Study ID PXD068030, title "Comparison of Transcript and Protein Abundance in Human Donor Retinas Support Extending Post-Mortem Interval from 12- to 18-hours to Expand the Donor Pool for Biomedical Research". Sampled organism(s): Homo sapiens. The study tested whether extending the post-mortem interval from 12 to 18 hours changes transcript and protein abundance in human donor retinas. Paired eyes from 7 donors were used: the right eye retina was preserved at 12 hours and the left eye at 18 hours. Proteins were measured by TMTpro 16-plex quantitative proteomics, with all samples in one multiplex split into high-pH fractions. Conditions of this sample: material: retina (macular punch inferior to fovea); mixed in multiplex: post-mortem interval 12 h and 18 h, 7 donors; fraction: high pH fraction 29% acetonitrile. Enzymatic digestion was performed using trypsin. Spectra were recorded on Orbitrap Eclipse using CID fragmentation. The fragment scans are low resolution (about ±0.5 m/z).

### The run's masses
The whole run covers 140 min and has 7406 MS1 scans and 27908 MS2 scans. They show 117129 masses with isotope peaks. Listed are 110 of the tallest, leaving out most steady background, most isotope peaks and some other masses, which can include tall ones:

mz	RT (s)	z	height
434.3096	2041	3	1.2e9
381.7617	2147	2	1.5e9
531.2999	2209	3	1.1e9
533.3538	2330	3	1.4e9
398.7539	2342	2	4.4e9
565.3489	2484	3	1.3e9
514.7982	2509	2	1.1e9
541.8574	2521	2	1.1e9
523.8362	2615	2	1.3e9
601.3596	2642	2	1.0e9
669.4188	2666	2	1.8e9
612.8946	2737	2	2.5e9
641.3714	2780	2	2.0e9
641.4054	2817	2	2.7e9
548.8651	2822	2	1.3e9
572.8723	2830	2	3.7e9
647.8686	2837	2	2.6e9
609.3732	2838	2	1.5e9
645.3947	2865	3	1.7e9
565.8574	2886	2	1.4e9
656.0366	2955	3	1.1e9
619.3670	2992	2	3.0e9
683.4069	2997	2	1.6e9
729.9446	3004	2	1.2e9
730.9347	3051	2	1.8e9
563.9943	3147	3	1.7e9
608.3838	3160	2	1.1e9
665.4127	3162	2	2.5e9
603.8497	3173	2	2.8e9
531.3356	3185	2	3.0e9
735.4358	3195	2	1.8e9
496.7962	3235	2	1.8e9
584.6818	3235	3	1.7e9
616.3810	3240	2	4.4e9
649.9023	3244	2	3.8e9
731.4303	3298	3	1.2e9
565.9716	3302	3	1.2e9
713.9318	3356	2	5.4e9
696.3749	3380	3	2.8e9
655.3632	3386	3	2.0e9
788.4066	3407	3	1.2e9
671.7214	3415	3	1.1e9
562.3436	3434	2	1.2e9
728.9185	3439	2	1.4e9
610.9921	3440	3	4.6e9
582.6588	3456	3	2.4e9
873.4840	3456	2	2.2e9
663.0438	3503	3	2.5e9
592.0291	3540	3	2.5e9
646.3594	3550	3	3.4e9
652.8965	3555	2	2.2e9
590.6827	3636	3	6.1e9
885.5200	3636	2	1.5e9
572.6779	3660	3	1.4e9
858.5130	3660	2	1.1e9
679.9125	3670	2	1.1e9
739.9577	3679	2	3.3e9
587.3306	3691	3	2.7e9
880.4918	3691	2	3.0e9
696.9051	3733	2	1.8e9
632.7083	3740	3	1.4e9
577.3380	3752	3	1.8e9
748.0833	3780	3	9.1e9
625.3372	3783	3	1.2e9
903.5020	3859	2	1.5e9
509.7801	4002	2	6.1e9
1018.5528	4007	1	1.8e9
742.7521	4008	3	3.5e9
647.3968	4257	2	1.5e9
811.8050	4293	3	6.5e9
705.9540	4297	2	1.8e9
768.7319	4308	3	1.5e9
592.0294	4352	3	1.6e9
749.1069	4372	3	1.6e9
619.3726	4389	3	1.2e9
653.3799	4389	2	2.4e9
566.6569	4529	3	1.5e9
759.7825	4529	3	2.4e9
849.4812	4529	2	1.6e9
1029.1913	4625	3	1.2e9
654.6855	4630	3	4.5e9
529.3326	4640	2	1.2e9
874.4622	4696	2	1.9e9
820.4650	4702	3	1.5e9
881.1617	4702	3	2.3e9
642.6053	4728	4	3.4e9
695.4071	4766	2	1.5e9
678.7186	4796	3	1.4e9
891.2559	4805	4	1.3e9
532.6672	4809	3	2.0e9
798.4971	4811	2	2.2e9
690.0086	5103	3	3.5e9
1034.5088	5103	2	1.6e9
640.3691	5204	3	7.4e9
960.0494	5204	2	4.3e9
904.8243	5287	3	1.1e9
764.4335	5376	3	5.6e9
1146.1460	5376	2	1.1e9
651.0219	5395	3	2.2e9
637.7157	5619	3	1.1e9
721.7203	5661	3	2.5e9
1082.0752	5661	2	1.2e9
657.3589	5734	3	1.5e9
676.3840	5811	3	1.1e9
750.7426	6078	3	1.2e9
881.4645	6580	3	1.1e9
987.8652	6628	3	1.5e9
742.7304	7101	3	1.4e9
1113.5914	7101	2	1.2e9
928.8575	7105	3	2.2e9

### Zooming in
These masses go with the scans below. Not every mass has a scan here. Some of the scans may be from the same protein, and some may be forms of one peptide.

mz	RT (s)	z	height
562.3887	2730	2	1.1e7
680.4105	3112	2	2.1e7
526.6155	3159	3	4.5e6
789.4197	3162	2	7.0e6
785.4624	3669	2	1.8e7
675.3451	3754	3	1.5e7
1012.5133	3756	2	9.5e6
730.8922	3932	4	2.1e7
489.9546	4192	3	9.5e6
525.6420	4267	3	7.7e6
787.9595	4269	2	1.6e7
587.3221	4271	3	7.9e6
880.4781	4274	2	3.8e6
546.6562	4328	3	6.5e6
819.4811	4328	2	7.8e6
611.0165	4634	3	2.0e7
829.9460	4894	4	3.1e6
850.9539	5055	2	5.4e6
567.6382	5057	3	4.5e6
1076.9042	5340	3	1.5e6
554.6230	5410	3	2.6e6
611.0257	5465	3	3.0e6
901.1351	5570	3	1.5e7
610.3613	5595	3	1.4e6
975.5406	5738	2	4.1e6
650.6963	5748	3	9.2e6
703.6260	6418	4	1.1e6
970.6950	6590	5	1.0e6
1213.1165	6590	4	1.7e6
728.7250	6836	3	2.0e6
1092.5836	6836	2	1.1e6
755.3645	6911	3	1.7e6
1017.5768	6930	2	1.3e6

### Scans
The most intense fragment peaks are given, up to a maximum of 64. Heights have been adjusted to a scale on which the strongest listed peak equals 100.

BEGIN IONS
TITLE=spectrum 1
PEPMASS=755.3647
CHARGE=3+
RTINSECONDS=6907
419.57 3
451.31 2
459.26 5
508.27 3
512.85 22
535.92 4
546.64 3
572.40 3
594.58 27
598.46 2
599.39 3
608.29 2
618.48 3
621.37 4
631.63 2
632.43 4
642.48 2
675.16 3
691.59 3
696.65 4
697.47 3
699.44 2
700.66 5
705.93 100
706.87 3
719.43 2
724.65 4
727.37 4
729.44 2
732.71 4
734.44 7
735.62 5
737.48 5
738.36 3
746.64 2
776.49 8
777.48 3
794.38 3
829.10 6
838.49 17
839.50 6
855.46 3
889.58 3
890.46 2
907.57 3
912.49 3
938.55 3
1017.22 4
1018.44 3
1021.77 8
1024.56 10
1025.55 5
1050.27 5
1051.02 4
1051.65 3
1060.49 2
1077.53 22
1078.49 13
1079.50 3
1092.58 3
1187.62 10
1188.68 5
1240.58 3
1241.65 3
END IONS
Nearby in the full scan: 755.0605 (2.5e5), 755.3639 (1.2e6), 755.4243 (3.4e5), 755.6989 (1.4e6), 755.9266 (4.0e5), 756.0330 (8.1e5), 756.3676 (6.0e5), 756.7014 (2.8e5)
Marked peaks: 608.29 y5; 794.38 y6; 1077.53 y8; 1240.58 y9; 838.49 b5; 1024.56 b6; 512.85 b6^2+; 1187.62 b7; 594.58 b7^2+; 1021.77 b13^2+; 839.50 b5 M+1; 1025.55 b6 M+1; 1078.49 y8 M+1; 1188.68 b7 M+1; 1241.65 y9 M+1
Ranking:
  (+304.21)-YVEAAWYPWWEQQGF 90%
Protein: Valine--tRNA ligase (VARS1, P26640)

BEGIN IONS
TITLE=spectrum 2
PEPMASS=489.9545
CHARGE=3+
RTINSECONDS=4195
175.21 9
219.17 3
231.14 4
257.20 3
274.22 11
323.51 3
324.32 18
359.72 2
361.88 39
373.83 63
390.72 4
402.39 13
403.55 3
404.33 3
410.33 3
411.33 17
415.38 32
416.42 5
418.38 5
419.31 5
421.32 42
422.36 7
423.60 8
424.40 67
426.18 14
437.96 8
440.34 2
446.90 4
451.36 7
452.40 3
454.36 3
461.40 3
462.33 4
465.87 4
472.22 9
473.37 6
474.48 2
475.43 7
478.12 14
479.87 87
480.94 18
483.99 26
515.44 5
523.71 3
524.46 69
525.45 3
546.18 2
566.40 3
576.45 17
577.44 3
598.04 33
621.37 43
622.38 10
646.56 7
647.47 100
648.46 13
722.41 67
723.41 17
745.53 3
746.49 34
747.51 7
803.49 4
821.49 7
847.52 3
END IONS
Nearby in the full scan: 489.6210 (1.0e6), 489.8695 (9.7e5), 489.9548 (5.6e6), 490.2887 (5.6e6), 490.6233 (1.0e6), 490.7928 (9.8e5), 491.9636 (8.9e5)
Marked peaks: 175.21 y1; 274.22 y2; 421.32 y3; 621.37 y5; 722.41 y6; 361.88 y6^2+; 821.49 y7; 411.33 y7^2+; 446.90 y8^2+; 418.38 b1; 576.45 b3; 324.32 b4^2+; 746.49 b5; 373.83 b5^2+; 847.52 b6; 424.40 b6^2+; 524.46 b8^2+; 598.04 b9^2+; 257.20 y2-NH3; 803.49 y7-H2O; 402.39 y7-H2O^2+; 415.38 b6-H2O^2+; 479.87 b7-H2O^2+; 647.47 b4 or b10^2+; 483.99 prec-H2O^3+; 422.36 y3 M+1; 577.44 b3 M+1; 622.38 y5 M+1; 723.41 y6 M+1; 747.51 b5 M+1
Ranking:
  (+304.21)-LSAAVTEAFVR 99%
Protein: Valine--tRNA ligase (VARS1, P26640)

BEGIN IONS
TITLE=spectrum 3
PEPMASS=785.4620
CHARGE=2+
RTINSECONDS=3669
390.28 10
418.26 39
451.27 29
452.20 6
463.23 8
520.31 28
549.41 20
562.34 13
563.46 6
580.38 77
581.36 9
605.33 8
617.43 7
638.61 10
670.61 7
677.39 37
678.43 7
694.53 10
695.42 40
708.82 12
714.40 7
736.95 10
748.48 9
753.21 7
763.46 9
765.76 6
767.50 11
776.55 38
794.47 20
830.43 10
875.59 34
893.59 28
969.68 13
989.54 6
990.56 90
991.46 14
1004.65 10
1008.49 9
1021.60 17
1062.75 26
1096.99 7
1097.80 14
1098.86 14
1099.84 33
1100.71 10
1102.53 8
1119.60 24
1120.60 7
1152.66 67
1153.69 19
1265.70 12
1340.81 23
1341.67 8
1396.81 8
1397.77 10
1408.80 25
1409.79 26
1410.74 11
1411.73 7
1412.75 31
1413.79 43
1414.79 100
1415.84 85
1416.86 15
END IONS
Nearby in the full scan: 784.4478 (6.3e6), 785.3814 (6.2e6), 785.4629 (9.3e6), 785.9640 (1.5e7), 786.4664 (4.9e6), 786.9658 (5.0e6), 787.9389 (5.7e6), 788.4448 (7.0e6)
Marked peaks: 451.27 y1; 580.38 y2; 695.42 y3; 794.47 y4; 893.59 y5; 1021.60 y6; 1152.66 y7; 418.26 b1; 549.41 b2; 677.39 b3; 875.59 b5; 990.56 b6; 1119.60 b7; 562.34 y2-H2O; 1004.65 y6-NH3; 1102.53 b7-NH3; 390.28 a1; 748.48 a4; 452.20 y1 M+1; 563.46 y2-H2O M+1; 581.36 y2 M+1; 991.46 b6 M+1; 1120.60 b7 M+1; 1153.69 y7 M+1
Ranking:
  (+304.21)-IMQVVDEK(+304.21) 99%
Protein: Acid ceramidase (ASAH1, Q13510)

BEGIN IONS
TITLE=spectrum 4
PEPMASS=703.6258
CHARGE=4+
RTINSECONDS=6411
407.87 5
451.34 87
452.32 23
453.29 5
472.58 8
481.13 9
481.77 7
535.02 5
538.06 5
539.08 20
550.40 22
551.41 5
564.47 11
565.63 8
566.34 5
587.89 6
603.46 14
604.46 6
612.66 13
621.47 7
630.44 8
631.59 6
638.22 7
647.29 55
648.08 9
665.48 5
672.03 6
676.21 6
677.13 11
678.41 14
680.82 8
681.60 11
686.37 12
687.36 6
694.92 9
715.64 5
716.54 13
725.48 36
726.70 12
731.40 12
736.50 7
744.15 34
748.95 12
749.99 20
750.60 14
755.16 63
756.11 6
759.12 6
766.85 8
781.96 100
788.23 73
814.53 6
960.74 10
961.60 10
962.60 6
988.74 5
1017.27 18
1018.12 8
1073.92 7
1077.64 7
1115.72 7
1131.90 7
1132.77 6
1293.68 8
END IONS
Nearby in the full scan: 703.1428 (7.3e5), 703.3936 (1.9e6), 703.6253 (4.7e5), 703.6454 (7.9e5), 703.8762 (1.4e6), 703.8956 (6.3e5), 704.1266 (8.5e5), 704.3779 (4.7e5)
Marked peaks: 451.34 y1; 550.40 y2; 621.47 y3; 678.41 y4; 680.82 y10^2+; 715.64 b4; 814.53 b5; 961.60 b6; 988.74 b14^2+; 1017.27 b15^2+; 603.46 y3-H2O or b8^2+; 452.32 y1 M+1; 551.41 y2 M+1; 962.60 b6 M+1
Ranking:
  (+304.21)-SLPIVFDEFVDM(+15.99)DFGTGAVK(+304.21) 90%
Protein: Valine--tRNA ligase (VARS1, P26640)

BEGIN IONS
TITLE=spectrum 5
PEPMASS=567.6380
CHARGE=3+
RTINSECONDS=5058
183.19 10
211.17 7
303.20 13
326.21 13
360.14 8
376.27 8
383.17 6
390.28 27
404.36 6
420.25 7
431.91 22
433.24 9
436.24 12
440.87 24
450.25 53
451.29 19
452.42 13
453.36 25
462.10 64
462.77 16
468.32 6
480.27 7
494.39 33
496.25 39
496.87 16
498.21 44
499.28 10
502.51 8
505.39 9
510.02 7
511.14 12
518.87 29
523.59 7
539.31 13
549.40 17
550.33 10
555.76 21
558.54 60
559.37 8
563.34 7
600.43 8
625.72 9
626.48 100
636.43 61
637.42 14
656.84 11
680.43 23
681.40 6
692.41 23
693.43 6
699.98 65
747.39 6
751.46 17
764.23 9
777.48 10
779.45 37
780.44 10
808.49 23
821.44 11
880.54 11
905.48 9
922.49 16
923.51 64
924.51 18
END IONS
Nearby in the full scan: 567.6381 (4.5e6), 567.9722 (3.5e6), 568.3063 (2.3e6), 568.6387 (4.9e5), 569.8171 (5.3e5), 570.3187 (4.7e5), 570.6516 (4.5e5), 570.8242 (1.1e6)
Marked peaks: 303.20 y2; 450.25 y3; 563.34 y4; 692.41 y5; 821.44 y6; 922.49 y7; 462.10 y7^2+; 511.14 y8^2+; 436.24 b1; 680.43 b3; 779.45 b4; 880.54 b5; 440.87 b5^2+; 626.48 b8^2+; 699.98 b9^2+; 764.23 b10^2+; 433.24 y3-NH3; 431.91 b5-H2O^2+; 496.25 b6-H2O^2+; 505.39 b6^2+ or a2; 451.29 y3 M+1; 681.40 b3 M+1; 693.43 y5 M+1; 780.44 b4 M+1
Ranking:
  (+304.21)-MPFVTEELFQR 99%
Protein: Valine--tRNA ligase (VARS1, P26640)

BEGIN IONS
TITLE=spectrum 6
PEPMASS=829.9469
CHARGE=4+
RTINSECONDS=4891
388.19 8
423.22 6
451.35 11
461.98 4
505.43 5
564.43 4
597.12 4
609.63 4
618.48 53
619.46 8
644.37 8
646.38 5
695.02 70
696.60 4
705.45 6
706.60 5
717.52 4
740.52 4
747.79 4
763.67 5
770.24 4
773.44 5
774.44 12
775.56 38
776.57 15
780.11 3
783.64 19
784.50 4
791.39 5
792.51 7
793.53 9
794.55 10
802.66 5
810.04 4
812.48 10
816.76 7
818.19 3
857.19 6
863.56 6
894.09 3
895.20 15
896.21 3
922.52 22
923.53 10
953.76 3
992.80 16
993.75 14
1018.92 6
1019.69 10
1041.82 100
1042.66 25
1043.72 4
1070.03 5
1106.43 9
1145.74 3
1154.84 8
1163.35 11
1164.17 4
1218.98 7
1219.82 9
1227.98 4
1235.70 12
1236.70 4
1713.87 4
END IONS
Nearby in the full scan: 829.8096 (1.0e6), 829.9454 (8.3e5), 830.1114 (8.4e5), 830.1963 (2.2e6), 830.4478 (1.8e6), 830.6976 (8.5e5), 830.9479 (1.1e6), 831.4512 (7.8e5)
Marked peaks: 740.52 y12^2+; 895.20 y15^2+; 1041.82 y18^2+; 695.02 y18^3+; 1106.43 y19^2+; 1163.35 y20^2+; 1227.98 y21^2+; 505.43 b2; 618.48 b3; 705.45 b4; 792.51 b5; 863.56 b6; 1235.70 b9; 774.44 b5-H2O; 992.80 b7 or y17^2+; 619.46 b3 M+1; 1236.70 b9 M+1
Ranking:
  (+304.21)-SLLSSAENEPPVPLVSNWRPPQPINN(+0.98)R 50%
  (+304.21)-SLLSSAENEPPVPLVSNWRPPQPIN(+0.98)NR 30%
  another sequence or form 20%
Protein: Carbonic anhydrase 3 (CA3, P07451), if the peptide is right

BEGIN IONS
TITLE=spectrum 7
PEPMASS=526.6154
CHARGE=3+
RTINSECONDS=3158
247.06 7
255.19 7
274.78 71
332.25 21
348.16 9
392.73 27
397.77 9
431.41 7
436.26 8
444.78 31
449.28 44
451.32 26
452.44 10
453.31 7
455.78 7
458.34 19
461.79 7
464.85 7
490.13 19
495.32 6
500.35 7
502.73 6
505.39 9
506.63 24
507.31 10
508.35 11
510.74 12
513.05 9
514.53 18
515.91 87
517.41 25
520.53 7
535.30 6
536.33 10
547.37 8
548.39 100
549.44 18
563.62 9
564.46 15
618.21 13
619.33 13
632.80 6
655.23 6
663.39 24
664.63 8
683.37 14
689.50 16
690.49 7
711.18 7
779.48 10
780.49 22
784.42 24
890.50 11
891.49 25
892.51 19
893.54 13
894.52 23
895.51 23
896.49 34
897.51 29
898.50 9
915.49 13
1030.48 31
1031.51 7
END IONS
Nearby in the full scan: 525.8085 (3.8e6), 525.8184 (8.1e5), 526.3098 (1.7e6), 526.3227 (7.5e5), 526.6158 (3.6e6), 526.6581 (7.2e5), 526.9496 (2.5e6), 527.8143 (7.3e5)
Marked peaks: 451.32 y1; 548.39 y2; 274.78 y2^2+; 663.39 y3; 332.25 y3^2+; 397.77 y4^2+; 895.51 y5; 536.33 b2; 683.37 b3; 784.42 b4; 392.73 b4^2+; 915.49 b5; 458.34 b5^2+; 1030.48 b6; 515.91 b6^2+; 564.46 b7^2+; 449.28 b5-H2O^2+; 508.35 a2; 452.44 y1 M+1; 549.44 y2 M+1; 1031.51 b6 M+1
Ranking:
  (+304.21)-AC(+57.02)FTMDPK(+304.21) 99%
Protein: Valine--tRNA ligase (VARS1, P26640)

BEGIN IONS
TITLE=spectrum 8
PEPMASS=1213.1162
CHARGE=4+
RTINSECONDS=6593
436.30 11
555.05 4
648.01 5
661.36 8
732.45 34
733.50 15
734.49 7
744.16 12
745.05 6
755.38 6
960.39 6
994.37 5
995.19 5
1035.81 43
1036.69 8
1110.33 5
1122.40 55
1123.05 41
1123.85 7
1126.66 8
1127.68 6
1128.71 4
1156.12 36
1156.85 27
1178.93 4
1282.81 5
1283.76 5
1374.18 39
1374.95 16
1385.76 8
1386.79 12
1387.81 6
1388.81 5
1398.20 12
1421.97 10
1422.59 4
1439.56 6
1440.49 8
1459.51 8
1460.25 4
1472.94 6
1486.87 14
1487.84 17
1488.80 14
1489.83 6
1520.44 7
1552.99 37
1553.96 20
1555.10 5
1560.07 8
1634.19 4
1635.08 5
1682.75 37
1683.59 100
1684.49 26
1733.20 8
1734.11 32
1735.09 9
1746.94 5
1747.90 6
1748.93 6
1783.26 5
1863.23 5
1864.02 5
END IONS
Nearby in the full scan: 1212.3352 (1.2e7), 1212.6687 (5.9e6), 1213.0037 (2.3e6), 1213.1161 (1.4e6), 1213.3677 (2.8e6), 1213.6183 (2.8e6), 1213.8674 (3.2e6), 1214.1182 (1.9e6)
Marked peaks: 1282.81 y20^2+; 1439.56 y23^2+; 1733.20 y28^2+; 436.30 b1; 661.36 b3; 732.45 b4; 1126.66 b8; 1385.76 b10; 755.38 y7-H2O; 744.16 y14^2+ or b11^2+; 1486.87 y14 or b11; 1682.75 y27^2+ or b24^2+; 733.50 b4 M+1; 1127.68 b8 M+1
Ranking:
  (+304.21)-MPQAPPSLC(+57.02)VTPYPEPSEC(+57.02)SWK(+304.21)DPEAEAALELALSITR 90%
Protein: Valine--tRNA ligase (VARS1, P26640)

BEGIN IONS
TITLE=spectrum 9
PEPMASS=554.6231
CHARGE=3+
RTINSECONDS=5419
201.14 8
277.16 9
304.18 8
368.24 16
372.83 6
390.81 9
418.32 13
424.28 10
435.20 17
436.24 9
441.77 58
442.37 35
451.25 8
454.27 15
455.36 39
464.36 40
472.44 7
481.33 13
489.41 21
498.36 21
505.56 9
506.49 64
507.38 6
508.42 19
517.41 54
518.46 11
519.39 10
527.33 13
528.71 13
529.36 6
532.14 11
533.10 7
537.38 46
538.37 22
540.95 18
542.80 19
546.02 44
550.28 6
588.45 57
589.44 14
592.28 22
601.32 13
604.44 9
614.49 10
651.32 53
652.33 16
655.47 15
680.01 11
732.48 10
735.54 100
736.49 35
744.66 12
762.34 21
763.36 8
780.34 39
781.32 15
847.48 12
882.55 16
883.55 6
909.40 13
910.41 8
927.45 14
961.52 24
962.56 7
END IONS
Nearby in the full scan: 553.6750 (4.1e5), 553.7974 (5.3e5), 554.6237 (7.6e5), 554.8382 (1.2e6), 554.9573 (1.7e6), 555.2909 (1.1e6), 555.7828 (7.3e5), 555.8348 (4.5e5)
Marked peaks: 304.18 y2; 435.20 y3; 550.28 y4; 651.32 y5; 780.34 y6; 390.81 y6^2+; 927.45 y7; 464.36 y7^2+; 517.41 b2; 588.45 b3; 735.54 b4; 882.55 b5; 441.77 b5^2+; 506.49 b6^2+; 614.49 b8^2+; 680.01 b9^2+; 744.66 b10^2+; 489.41 a2; 518.46 b2 M+1; 589.44 b3 M+1; 652.33 y5 M+1; 736.49 b4 M+1; 781.32 y6 M+1; 883.55 b5 M+1
Ranking:
  (+304.21)-VLAFFETDMER 99%
Protein: KIF-binding protein (KIFBP, Q96EK5)

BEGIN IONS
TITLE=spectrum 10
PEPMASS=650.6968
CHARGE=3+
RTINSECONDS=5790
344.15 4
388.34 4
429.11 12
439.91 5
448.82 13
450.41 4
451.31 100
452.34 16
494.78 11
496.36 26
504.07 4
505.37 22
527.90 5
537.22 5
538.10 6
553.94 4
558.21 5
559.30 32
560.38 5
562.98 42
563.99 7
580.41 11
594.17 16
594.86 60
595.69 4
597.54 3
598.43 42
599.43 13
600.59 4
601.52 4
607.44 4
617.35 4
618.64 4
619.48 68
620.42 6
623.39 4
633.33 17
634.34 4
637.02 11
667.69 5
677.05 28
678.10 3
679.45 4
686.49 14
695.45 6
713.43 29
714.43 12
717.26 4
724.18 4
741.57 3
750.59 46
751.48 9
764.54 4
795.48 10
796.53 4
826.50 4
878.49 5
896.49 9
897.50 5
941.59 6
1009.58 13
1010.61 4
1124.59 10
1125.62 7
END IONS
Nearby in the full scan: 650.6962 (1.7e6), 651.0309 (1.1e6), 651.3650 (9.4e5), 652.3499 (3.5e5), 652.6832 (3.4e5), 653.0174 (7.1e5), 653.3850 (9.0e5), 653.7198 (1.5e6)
Marked peaks: 451.31 y1; 598.43 y2; 713.43 y3; 826.50 y4; 941.59 y5; 527.90 y6^2+; 795.48 b4; 896.49 b5; 448.82 b5^2+; 1009.58 b6; 1124.59 b7; 562.98 b7^2+; 619.48 b8^2+; 677.05 b9^2+; 750.59 b10^2+; 580.41 y2-H2O; 695.45 y3-H2O; 878.49 b5-H2O; 496.36 b6-H2O^2+; 505.37 a2 or b6^2+; 452.34 y1 M+1; 599.43 y2 M+1; 714.43 y3 M+1; 796.53 b4 M+1; 897.50 b5 M+1; 1010.61 b6 M+1; 1125.62 b7 M+1
Ranking:
  (+304.21)-DLDFTIDLDFK(+304.21) 99%
Protein: Protein arginine N-methyltransferase 1 (PRMT1, Q99873)

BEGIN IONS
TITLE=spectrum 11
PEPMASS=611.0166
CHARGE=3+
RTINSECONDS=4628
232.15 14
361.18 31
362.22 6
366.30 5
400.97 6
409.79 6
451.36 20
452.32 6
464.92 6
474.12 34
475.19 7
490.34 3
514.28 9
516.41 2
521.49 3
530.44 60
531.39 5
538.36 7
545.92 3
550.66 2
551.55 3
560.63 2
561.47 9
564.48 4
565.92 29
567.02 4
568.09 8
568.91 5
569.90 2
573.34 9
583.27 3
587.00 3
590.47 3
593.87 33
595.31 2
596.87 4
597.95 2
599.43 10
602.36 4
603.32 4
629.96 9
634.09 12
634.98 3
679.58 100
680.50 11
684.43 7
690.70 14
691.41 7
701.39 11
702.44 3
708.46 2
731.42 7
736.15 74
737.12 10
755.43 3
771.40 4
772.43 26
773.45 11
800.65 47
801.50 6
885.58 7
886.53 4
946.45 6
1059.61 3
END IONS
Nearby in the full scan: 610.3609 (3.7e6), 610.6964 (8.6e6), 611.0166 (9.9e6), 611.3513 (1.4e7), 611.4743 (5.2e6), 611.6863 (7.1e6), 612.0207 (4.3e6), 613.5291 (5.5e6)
Marked peaks: 232.15 y2; 361.18 y3; 474.12 y4; 573.34 y5; 701.39 y6; 772.43 y7; 885.58 y8; 490.34 b2; 731.42 b4; 946.45 b6; 1059.61 b7; 530.44 b7^2+; 565.92 b8^2+; 629.96 b9^2+; 679.58 b10^2+; 736.15 b11^2+; 800.65 b12^2+; 755.43 y7-NH3; 362.22 y3 M+1; 475.19 y4 M+1; 702.44 y6 M+1; 773.45 y7 M+1; 886.53 y8 M+1
Ranking:
  (+304.21)-QGLQSQIAQVLEGR 99%
Protein: Nestin (NES, P48681)

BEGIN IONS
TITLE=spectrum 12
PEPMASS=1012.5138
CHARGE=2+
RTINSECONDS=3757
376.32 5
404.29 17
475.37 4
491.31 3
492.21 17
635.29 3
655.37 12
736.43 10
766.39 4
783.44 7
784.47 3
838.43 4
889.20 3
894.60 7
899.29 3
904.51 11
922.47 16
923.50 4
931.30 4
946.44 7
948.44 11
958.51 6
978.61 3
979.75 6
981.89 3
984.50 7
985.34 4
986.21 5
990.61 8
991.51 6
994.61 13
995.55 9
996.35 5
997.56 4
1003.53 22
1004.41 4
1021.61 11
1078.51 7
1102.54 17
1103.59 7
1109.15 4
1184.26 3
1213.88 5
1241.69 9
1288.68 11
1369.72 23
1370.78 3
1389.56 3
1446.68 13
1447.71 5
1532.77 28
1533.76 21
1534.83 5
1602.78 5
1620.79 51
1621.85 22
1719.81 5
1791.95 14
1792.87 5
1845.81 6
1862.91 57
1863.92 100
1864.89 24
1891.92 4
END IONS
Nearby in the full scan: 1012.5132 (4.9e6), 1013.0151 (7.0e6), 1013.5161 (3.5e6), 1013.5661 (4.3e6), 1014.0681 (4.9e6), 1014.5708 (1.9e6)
Marked peaks: 492.21 y4; 655.37 y5; 783.44 y6; 946.44 y7; 1102.54 y9; 1288.68 y10; 1389.56 y11; 1446.68 y12; 1533.76 y13; 1620.79 y14; 404.29 b1; 491.31 b2; 635.29 b4; 736.43 b5; 922.47 b6; 1021.61 b7; 1078.51 b8; 1241.69 b9; 1369.72 b10; 1532.77 b11; 475.37 y4-NH3; 766.39 y6-NH3; 1602.78 y14-H2O; 904.51 b6-H2O; 376.32 a1; 894.60 a6; 784.47 y6 M+1; 923.50 b6 M+1; 1103.59 y9 M+1; 1370.78 b10 M+1; 1447.71 y12 M+1; 1534.83 y13 M+1; 1621.85 y14 M+1
Ranking:
  (+304.21)-VSSGTWVGYQYPGYR 99%
Protein: Beta-crystallin B1 (CRYBB1, P53674)

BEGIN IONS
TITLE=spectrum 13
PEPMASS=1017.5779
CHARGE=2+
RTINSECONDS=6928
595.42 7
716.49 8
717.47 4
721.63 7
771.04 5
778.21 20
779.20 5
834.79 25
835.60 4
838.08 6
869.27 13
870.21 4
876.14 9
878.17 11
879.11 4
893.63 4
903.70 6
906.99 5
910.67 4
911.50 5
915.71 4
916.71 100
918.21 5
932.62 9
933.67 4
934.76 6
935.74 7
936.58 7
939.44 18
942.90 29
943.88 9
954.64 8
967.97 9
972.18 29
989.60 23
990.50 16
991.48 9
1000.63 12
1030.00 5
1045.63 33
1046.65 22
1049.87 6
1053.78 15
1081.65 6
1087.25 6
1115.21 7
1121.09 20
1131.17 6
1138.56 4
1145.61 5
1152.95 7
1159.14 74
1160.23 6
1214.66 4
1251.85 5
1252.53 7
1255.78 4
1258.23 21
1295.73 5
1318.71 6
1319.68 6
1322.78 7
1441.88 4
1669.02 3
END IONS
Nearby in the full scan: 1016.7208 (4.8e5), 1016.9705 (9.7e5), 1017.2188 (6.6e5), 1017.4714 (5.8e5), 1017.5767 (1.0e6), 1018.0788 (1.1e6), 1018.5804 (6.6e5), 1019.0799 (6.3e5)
Marked peaks: 989.60 y9; 1318.71 y12; 716.49 b5; 932.62 b7; 1045.63 b8; 1255.78 b10; 1441.88 b12; 717.47 b5 M+1; 933.67 b7 M+1; 990.50 y9 M+1; 1046.65 b8 M+1
Ranking:
  (+304.21)-GIAAVTDIPLGEIISFN 70%
  another sequence or form 30%
Protein: Acid ceramidase (ASAH1, Q13510), if the peptide is right

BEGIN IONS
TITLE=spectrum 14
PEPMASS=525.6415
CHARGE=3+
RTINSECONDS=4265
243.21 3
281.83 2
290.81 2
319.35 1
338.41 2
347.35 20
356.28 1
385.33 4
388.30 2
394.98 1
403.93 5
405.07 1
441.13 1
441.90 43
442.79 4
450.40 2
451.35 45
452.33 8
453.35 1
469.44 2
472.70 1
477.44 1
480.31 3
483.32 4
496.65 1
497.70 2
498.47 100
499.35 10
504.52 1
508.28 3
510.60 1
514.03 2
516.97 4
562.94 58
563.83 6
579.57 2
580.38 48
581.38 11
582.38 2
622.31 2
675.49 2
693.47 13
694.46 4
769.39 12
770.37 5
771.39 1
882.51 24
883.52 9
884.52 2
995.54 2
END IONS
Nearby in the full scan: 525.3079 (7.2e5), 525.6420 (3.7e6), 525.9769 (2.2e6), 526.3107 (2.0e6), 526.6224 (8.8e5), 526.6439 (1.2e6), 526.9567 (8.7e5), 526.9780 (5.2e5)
Marked peaks: 451.35 y1; 580.38 y2; 693.47 y3; 347.35 y3^2+; 403.93 y4^2+; 769.39 b4; 385.33 b4^2+; 882.51 b5; 441.90 b5^2+; 995.54 b6; 498.47 b6^2+; 562.94 b7^2+; 452.33 y1 M+1; 581.38 y2 M+1; 694.46 y3 M+1; 770.37 b4 M+1; 883.52 b5 M+1
Ranking:
  (+304.21)-GEMFILEK(+304.21) 98%
Protein: Beta-crystallin B1 (CRYBB1, P53674)

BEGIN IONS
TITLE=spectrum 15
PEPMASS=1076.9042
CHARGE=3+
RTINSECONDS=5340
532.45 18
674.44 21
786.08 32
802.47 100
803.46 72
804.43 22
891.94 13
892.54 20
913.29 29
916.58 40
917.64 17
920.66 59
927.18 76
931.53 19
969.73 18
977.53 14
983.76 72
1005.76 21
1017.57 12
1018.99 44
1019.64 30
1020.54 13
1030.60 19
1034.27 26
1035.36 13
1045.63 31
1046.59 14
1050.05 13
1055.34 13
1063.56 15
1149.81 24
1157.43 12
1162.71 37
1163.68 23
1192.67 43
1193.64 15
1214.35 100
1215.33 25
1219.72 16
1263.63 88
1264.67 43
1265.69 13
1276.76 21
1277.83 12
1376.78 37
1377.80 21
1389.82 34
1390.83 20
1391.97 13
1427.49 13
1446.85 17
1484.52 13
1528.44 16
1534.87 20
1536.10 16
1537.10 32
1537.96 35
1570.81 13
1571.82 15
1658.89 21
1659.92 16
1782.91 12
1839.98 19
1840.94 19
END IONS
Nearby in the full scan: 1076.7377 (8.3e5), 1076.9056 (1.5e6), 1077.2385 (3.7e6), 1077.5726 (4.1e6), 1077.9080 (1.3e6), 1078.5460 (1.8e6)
Marked peaks: 802.47 y8; 931.53 y9; 1045.63 y10; 1192.67 y11; 1263.63 y12; 1376.78 y13; 1570.81 y15; 786.08 y15^2+; 1782.91 y17; 891.94 y17^2+; 1839.98 y18; 920.66 y18^2+; 1005.76 y20^2+; 1034.27 y21^2+; 1157.43 y23^2+; 1427.49 y29^2+; 674.44 b5; 916.58 b7; 1063.56 b8; 532.45 b8^2+; 1162.71 b9; 1219.72 b10; 1276.76 b11; 1389.82 b12; 1446.85 b13; 1658.89 b15; 927.18 b17^2+; 983.76 b18^2+; 1018.99 b19^2+; 1149.81 b21^2+; 1214.35 b22^2+; 1484.52 b28^2+; 917.64 b7 M+1; 1046.59 y10 M+1; 1163.68 b9 M+1; 1193.64 y11 M+1; 1264.67 y12 M+1; 1277.83 b11 M+1; 1377.80 y13 M+1; 1390.83 b12 M+1; 1571.82 y15 M+1; 1659.92 b15 M+1; 1840.94 y18 M+1
Ranking:
  (+304.21)-AAGGIELFVGGIGPDGHIAFNEPGSSLVSR 99%
Protein: Glucosamine-6-phosphate deaminase 1 (GNPDA1, P46926)

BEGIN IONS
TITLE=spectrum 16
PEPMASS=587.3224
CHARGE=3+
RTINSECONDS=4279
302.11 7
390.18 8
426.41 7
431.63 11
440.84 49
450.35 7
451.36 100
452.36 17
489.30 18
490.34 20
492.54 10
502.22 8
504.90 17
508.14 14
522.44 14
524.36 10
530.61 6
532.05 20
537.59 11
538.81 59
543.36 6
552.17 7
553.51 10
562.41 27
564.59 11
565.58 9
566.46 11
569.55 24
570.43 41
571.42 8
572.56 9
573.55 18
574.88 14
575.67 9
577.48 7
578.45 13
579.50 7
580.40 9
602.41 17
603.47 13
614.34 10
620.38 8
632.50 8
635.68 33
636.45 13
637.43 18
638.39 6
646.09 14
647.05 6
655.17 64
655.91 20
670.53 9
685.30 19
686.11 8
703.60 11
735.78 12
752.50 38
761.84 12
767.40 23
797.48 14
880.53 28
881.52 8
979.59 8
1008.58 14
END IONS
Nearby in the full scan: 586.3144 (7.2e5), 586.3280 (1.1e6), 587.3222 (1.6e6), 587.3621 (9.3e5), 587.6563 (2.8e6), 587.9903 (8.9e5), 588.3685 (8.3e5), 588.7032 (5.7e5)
Marked peaks: 451.36 y1; 580.40 y2; 637.43 y3; 752.50 y4; 635.68 y8^2+; 620.38 b2; 767.40 b3; 1008.58 b5; 504.90 b5^2+; 655.17 b8^2+; 602.41 b2-H2O; 553.51 b6-H2O^2+; 440.84 y5^2+ or b4^2+; 562.41 b6^2+ or y2-H2O; 880.53 y5 or b4; 452.36 y1 M+1; 638.39 y3 M+1
Ranking:
  (+304.21)-WEFLQDGEK(+304.21) 99%
Protein: ADP-ribosylhydrolase ARH1 (ADPRH, P54922)

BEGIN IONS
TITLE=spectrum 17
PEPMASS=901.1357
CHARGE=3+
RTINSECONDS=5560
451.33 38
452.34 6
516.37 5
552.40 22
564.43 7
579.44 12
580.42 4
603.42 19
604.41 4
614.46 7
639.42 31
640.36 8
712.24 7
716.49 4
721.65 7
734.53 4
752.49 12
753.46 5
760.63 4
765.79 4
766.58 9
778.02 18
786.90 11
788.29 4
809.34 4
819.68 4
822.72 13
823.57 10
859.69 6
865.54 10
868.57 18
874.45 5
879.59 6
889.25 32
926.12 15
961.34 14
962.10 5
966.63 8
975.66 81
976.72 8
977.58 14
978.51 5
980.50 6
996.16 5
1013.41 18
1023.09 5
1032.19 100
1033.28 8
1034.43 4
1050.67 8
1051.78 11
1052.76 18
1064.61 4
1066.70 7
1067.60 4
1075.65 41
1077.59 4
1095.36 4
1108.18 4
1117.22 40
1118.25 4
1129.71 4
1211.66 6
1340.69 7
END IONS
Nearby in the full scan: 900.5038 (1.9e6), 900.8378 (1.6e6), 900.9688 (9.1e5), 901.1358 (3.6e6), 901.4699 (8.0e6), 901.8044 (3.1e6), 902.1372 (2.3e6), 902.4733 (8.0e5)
Marked peaks: 451.33 y1; 552.40 y2; 639.42 y3; 752.49 y4; 966.63 y6; 1129.71 y7; 819.68 y11^2+; 977.58 b6; 1064.61 b7; 1211.66 b8; 1340.69 b9; 786.90 b11^2+; 868.57 b12^2+; 926.12 b13^2+; 975.66 b14^2+; 1032.19 b15^2+; 1075.65 b16^2+; 734.53 y4-H2O; 603.42 b3-H2O; 778.02 b11-H2O^2+; 1023.09 b15-H2O^2+; 1117.22 b17-H2O^2+; 452.34 y1 M+1; 640.36 y3 M+1; 753.46 y4 M+1; 978.51 b6 M+1
Ranking:
  (+304.21)-TSQENISFETMYDVLSTK(+304.21) 99%
Protein: Acid ceramidase (ASAH1, Q13510)

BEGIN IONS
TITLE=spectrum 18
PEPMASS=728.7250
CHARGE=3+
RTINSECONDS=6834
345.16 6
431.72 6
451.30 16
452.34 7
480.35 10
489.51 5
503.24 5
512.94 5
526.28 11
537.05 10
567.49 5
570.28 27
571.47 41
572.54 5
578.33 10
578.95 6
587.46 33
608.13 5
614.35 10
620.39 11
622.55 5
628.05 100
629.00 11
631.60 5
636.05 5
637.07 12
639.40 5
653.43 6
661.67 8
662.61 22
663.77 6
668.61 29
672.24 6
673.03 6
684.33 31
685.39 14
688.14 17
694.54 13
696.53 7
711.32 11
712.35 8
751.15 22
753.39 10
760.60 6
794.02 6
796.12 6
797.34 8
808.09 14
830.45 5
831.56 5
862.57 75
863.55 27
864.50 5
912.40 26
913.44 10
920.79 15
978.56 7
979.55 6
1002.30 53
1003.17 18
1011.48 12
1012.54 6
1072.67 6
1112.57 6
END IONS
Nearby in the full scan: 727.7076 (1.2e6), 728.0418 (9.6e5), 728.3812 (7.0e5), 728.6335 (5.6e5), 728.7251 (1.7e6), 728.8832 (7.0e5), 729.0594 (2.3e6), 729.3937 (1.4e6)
Marked peaks: 345.16 y2; 570.28 y4; 684.33 y5; 797.34 y6; 912.40 y7; 1011.48 y8; 1112.57 y9; 620.39 b3; 862.57 b5; 480.35 b6^2+; 1072.67 b7; 587.46 b8^2+; 637.07 b9^2+; 694.54 b10^2+; 751.15 b11^2+; 808.09 b12^2+; 920.79 b14^2+; 1002.30 b15^2+; 578.33 b8-H2O^2+; 628.05 b9-H2O^2+; 685.39 y5 M+1; 863.55 b5 M+1; 913.44 y7 M+1; 1012.54 y8 M+1
Ranking:
  (+304.21)-IAMLEPLTVDLNPQYY 99%
Protein: KIF-binding protein (KIFBP, Q96EK5)

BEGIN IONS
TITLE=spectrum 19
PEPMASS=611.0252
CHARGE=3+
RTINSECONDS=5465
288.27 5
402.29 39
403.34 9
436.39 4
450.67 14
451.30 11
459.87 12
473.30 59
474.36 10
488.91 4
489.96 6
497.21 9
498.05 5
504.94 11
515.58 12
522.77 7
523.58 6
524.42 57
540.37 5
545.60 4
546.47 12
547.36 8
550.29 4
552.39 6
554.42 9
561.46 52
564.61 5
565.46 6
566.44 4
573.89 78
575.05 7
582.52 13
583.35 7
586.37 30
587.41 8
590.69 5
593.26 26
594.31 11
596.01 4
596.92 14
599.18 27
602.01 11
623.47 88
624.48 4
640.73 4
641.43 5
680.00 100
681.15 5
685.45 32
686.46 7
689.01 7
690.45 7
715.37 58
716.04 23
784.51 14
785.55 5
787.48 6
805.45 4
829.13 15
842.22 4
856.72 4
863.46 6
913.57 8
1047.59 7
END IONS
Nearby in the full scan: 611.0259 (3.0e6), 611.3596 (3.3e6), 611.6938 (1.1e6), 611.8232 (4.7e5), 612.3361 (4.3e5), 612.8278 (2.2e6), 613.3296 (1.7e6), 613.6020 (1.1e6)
Marked peaks: 288.27 y2; 402.29 y3; 473.30 y4; 586.37 y5; 685.45 y6; 784.51 y7; 913.57 y8; 805.45 b5; 459.87 b6^2+; 1047.59 b7; 524.42 b7^2+; 573.89 b8^2+; 623.47 b9^2+; 680.00 b10^2+; 715.37 b11^2+; 829.13 b13^2+; 504.94 y9-H2O^2+; 787.48 b5-H2O; 690.45 a4; 403.34 y3 M+1; 474.36 y4 M+1; 587.41 y5 M+1; 686.46 y6 M+1; 785.55 y7 M+1
Ranking:
  (+304.21)-VQADSLEVVLANLR 99%
Protein: Protocadherin-15 (PCDH15, Q96QU1)

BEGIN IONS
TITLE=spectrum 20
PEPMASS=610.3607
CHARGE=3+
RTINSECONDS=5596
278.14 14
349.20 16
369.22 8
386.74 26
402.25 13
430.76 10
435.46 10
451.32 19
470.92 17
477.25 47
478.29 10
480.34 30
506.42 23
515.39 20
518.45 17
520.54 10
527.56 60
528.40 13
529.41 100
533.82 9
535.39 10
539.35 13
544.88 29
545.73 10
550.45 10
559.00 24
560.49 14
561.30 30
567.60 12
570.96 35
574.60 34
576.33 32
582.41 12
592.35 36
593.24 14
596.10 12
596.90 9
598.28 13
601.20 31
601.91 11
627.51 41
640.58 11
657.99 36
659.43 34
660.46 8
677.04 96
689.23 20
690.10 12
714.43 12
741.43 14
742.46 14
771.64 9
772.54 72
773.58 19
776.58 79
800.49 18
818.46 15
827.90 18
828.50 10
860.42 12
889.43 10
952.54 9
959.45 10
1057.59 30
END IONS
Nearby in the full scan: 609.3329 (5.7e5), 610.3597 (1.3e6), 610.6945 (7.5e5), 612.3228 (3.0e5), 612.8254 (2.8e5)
Marked peaks: 278.14 y2; 349.20 y3; 477.25 y4; 576.33 y5; 818.46 y7; 889.43 y8; 1057.59 y10; 529.41 y10^2+; 659.43 b4; 772.54 b5; 470.92 b7^2+; 506.42 b8^2+; 570.96 b9^2+; 627.51 b10^2+; 677.04 b11^2+; 741.43 b12^2+; 776.58 b13^2+; 560.49 a3; 478.29 y4 M+1; 660.46 b4 M+1; 773.58 b5 M+1
Ranking:
  (+304.21)-VLAALPAAELVQACR 99%
Protein: F-box only protein 2 (FBXO2, Q9UK22)

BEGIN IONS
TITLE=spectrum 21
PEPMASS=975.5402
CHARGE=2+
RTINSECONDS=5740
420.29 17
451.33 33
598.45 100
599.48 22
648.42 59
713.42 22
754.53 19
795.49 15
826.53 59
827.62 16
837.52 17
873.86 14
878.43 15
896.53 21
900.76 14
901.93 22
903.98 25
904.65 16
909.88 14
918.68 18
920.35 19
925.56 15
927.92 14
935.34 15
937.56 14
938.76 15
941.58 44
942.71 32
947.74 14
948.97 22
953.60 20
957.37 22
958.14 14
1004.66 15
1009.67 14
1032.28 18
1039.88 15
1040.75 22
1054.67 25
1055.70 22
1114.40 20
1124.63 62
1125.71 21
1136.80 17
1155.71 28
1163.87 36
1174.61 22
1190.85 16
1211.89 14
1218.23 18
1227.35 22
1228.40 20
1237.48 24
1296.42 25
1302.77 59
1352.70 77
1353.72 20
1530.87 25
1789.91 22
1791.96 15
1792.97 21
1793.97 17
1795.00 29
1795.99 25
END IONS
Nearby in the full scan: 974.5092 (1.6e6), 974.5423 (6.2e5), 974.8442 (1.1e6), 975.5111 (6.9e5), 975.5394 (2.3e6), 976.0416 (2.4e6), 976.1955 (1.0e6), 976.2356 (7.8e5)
The same neutral mass as scan 10, in a different charge state. Shared peaks include that scan's b5, b6, b7, y1, y2, y3, y4 and y5.
Marked peaks: 451.33 y1; 598.45 y2; 713.42 y3; 826.53 y4; 941.58 y5; 1054.67 y6; 1155.71 y7; 1302.77 y8; 1530.87 y10; 420.29 b1; 648.42 b3; 795.49 b4; 896.53 b5; 1009.67 b6; 1124.63 b7; 1352.70 b9; 878.43 b5-H2O; 599.48 y2 M+1; 827.62 y4 M+1; 942.71 y5 M+1; 1125.71 b7 M+1; 1353.72 b9 M+1
Ranking:
  (+304.21)-DLDFTIDLDFK(+304.21) 99%
Protein: Protein arginine N-methyltransferase 1 (PRMT1, Q99873)

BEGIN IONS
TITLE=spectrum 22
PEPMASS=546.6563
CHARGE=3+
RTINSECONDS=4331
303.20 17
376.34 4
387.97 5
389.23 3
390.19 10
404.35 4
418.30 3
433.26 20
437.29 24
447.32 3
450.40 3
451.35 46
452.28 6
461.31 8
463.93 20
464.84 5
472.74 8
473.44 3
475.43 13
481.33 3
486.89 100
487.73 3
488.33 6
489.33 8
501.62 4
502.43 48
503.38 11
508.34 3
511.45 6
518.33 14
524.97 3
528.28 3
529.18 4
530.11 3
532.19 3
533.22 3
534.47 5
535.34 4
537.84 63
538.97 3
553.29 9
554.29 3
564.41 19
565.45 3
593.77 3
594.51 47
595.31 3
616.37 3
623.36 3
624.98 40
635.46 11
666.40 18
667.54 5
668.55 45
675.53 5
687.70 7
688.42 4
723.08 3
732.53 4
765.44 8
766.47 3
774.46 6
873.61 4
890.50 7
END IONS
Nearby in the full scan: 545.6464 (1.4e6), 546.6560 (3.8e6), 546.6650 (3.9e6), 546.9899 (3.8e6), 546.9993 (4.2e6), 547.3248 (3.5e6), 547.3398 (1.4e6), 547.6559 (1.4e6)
Marked peaks: 303.20 y3; 390.19 y4; 553.29 y5; 666.40 y6; 765.44 y7; 376.34 b1; 475.43 b2; 774.46 b5; 873.61 b6; 437.29 b6^2+; 486.89 b7^2+; 624.98 b9^2+; 668.55 b10^2+; 447.32 a2; 554.29 y5 M+1; 667.54 y6 M+1; 766.47 y7 M+1
Ranking:
  (+304.21)-AVLGEVVLYSGAR 90%
Protein: Valine--tRNA ligase (VARS1, P26640)

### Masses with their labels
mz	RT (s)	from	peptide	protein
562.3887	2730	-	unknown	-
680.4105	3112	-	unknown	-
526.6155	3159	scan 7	(+304.21)-AC(+57.02)FTMDPK(+304.21)	VARS1
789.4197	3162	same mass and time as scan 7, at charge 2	(+304.21)-AC(+57.02)FTMDPK(+304.21)	VARS1
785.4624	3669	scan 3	(+304.21)-IMQVVDEK(+304.21)	ASAH1
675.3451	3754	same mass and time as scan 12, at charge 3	(+304.21)-VSSGTWVGYQYPGYR	CRYBB1
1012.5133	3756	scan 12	(+304.21)-VSSGTWVGYQYPGYR	CRYBB1
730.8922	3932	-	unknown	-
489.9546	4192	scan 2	(+304.21)-LSAAVTEAFVR	VARS1
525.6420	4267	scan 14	(+304.21)-GEMFILEK(+304.21)	CRYBB1
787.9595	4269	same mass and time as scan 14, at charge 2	(+304.21)-GEMFILEK(+304.21)	CRYBB1
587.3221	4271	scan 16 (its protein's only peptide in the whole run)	(+304.21)-WEFLQDGEK(+304.21)	ADPRH (rests on one peptide)
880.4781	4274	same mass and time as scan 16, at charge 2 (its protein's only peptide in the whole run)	(+304.21)-WEFLQDGEK(+304.21)	ADPRH (rests on one peptide)
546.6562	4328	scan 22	(+304.21)-AVLGEVVLYSGAR	VARS1
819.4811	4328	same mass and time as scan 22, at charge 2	(+304.21)-AVLGEVVLYSGAR	VARS1
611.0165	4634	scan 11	(+304.21)-QGLQSQIAQVLEGR	NES
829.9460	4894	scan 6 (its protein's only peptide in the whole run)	(+304.21)-SLLSSAENEPPVPLVSNWRPPQPINN(+0.98)R (only a guess)	CA3, if the peptide is right (rests on one peptide)
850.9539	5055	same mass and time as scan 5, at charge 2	(+304.21)-MPFVTEELFQR	VARS1
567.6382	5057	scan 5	(+304.21)-MPFVTEELFQR	VARS1
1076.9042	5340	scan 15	(+304.21)-AAGGIELFVGGIGPDGHIAFNEPGSSLVSR	GNPDA1
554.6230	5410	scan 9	(+304.21)-VLAFFETDMER	KIFBP
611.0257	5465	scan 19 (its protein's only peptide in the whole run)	(+304.21)-VQADSLEVVLANLR	PCDH15 (rests on one peptide)
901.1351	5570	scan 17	(+304.21)-TSQENISFETMYDVLSTK(+304.21)	ASAH1
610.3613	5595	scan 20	(+304.21)-VLAALPAAELVQACR	FBXO2
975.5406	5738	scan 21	(+304.21)-DLDFTIDLDFK(+304.21)	PRMT1
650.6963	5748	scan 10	(+304.21)-DLDFTIDLDFK(+304.21)	PRMT1
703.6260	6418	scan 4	(+304.21)-SLPIVFDEFVDM(+15.99)DFGTGAVK(+304.21)	VARS1
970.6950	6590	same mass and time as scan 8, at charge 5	(+304.21)-MPQAPPSLC(+57.02)VTPYPEPSEC(+57.02)SWK(+304.21)DPEAEAALELALSITR	VARS1
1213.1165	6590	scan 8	(+304.21)-MPQAPPSLC(+57.02)VTPYPEPSEC(+57.02)SWK(+304.21)DPEAEAALELALSITR	VARS1
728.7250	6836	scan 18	(+304.21)-IAMLEPLTVDLNPQYY	KIFBP
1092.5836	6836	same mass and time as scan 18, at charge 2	(+304.21)-IAMLEPLTVDLNPQYY	KIFBP
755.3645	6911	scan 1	(+304.21)-YVEAAWYPWWEQQGF	VARS1
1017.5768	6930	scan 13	(+304.21)-GIAAVTDIPLGEIISFN (uncertain)	ASAH1, if the peptide is right

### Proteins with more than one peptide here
- Scans 1, 2, 4, 5, 7, 8 and 22: 7 peptides of Valine--tRNA ligase (VARS1, P26640). These scans cover residues 202-214, 304-318, 443-461, 572-591, 1064-1074 and 1079-1116 of its 1264 residues.
- Scans 3 and 17: 2 peptides of Acid ceramidase (ASAH1, Q13510). These scans cover residues 93-100 and 344-361 of its 395 residues. Scan 13 may belong here too.
- Scans 9 and 18: 2 peptides of KIF-binding protein (KIFBP, Q96EK5). These scans cover residues 432-442 and 451-466 of its 621 residues.
- Scans 12 and 14: 2 peptides of Beta-crystallin B1 (CRYBB1, P53674). These scans cover residues 111-118 and 188-202 of its 252 residues.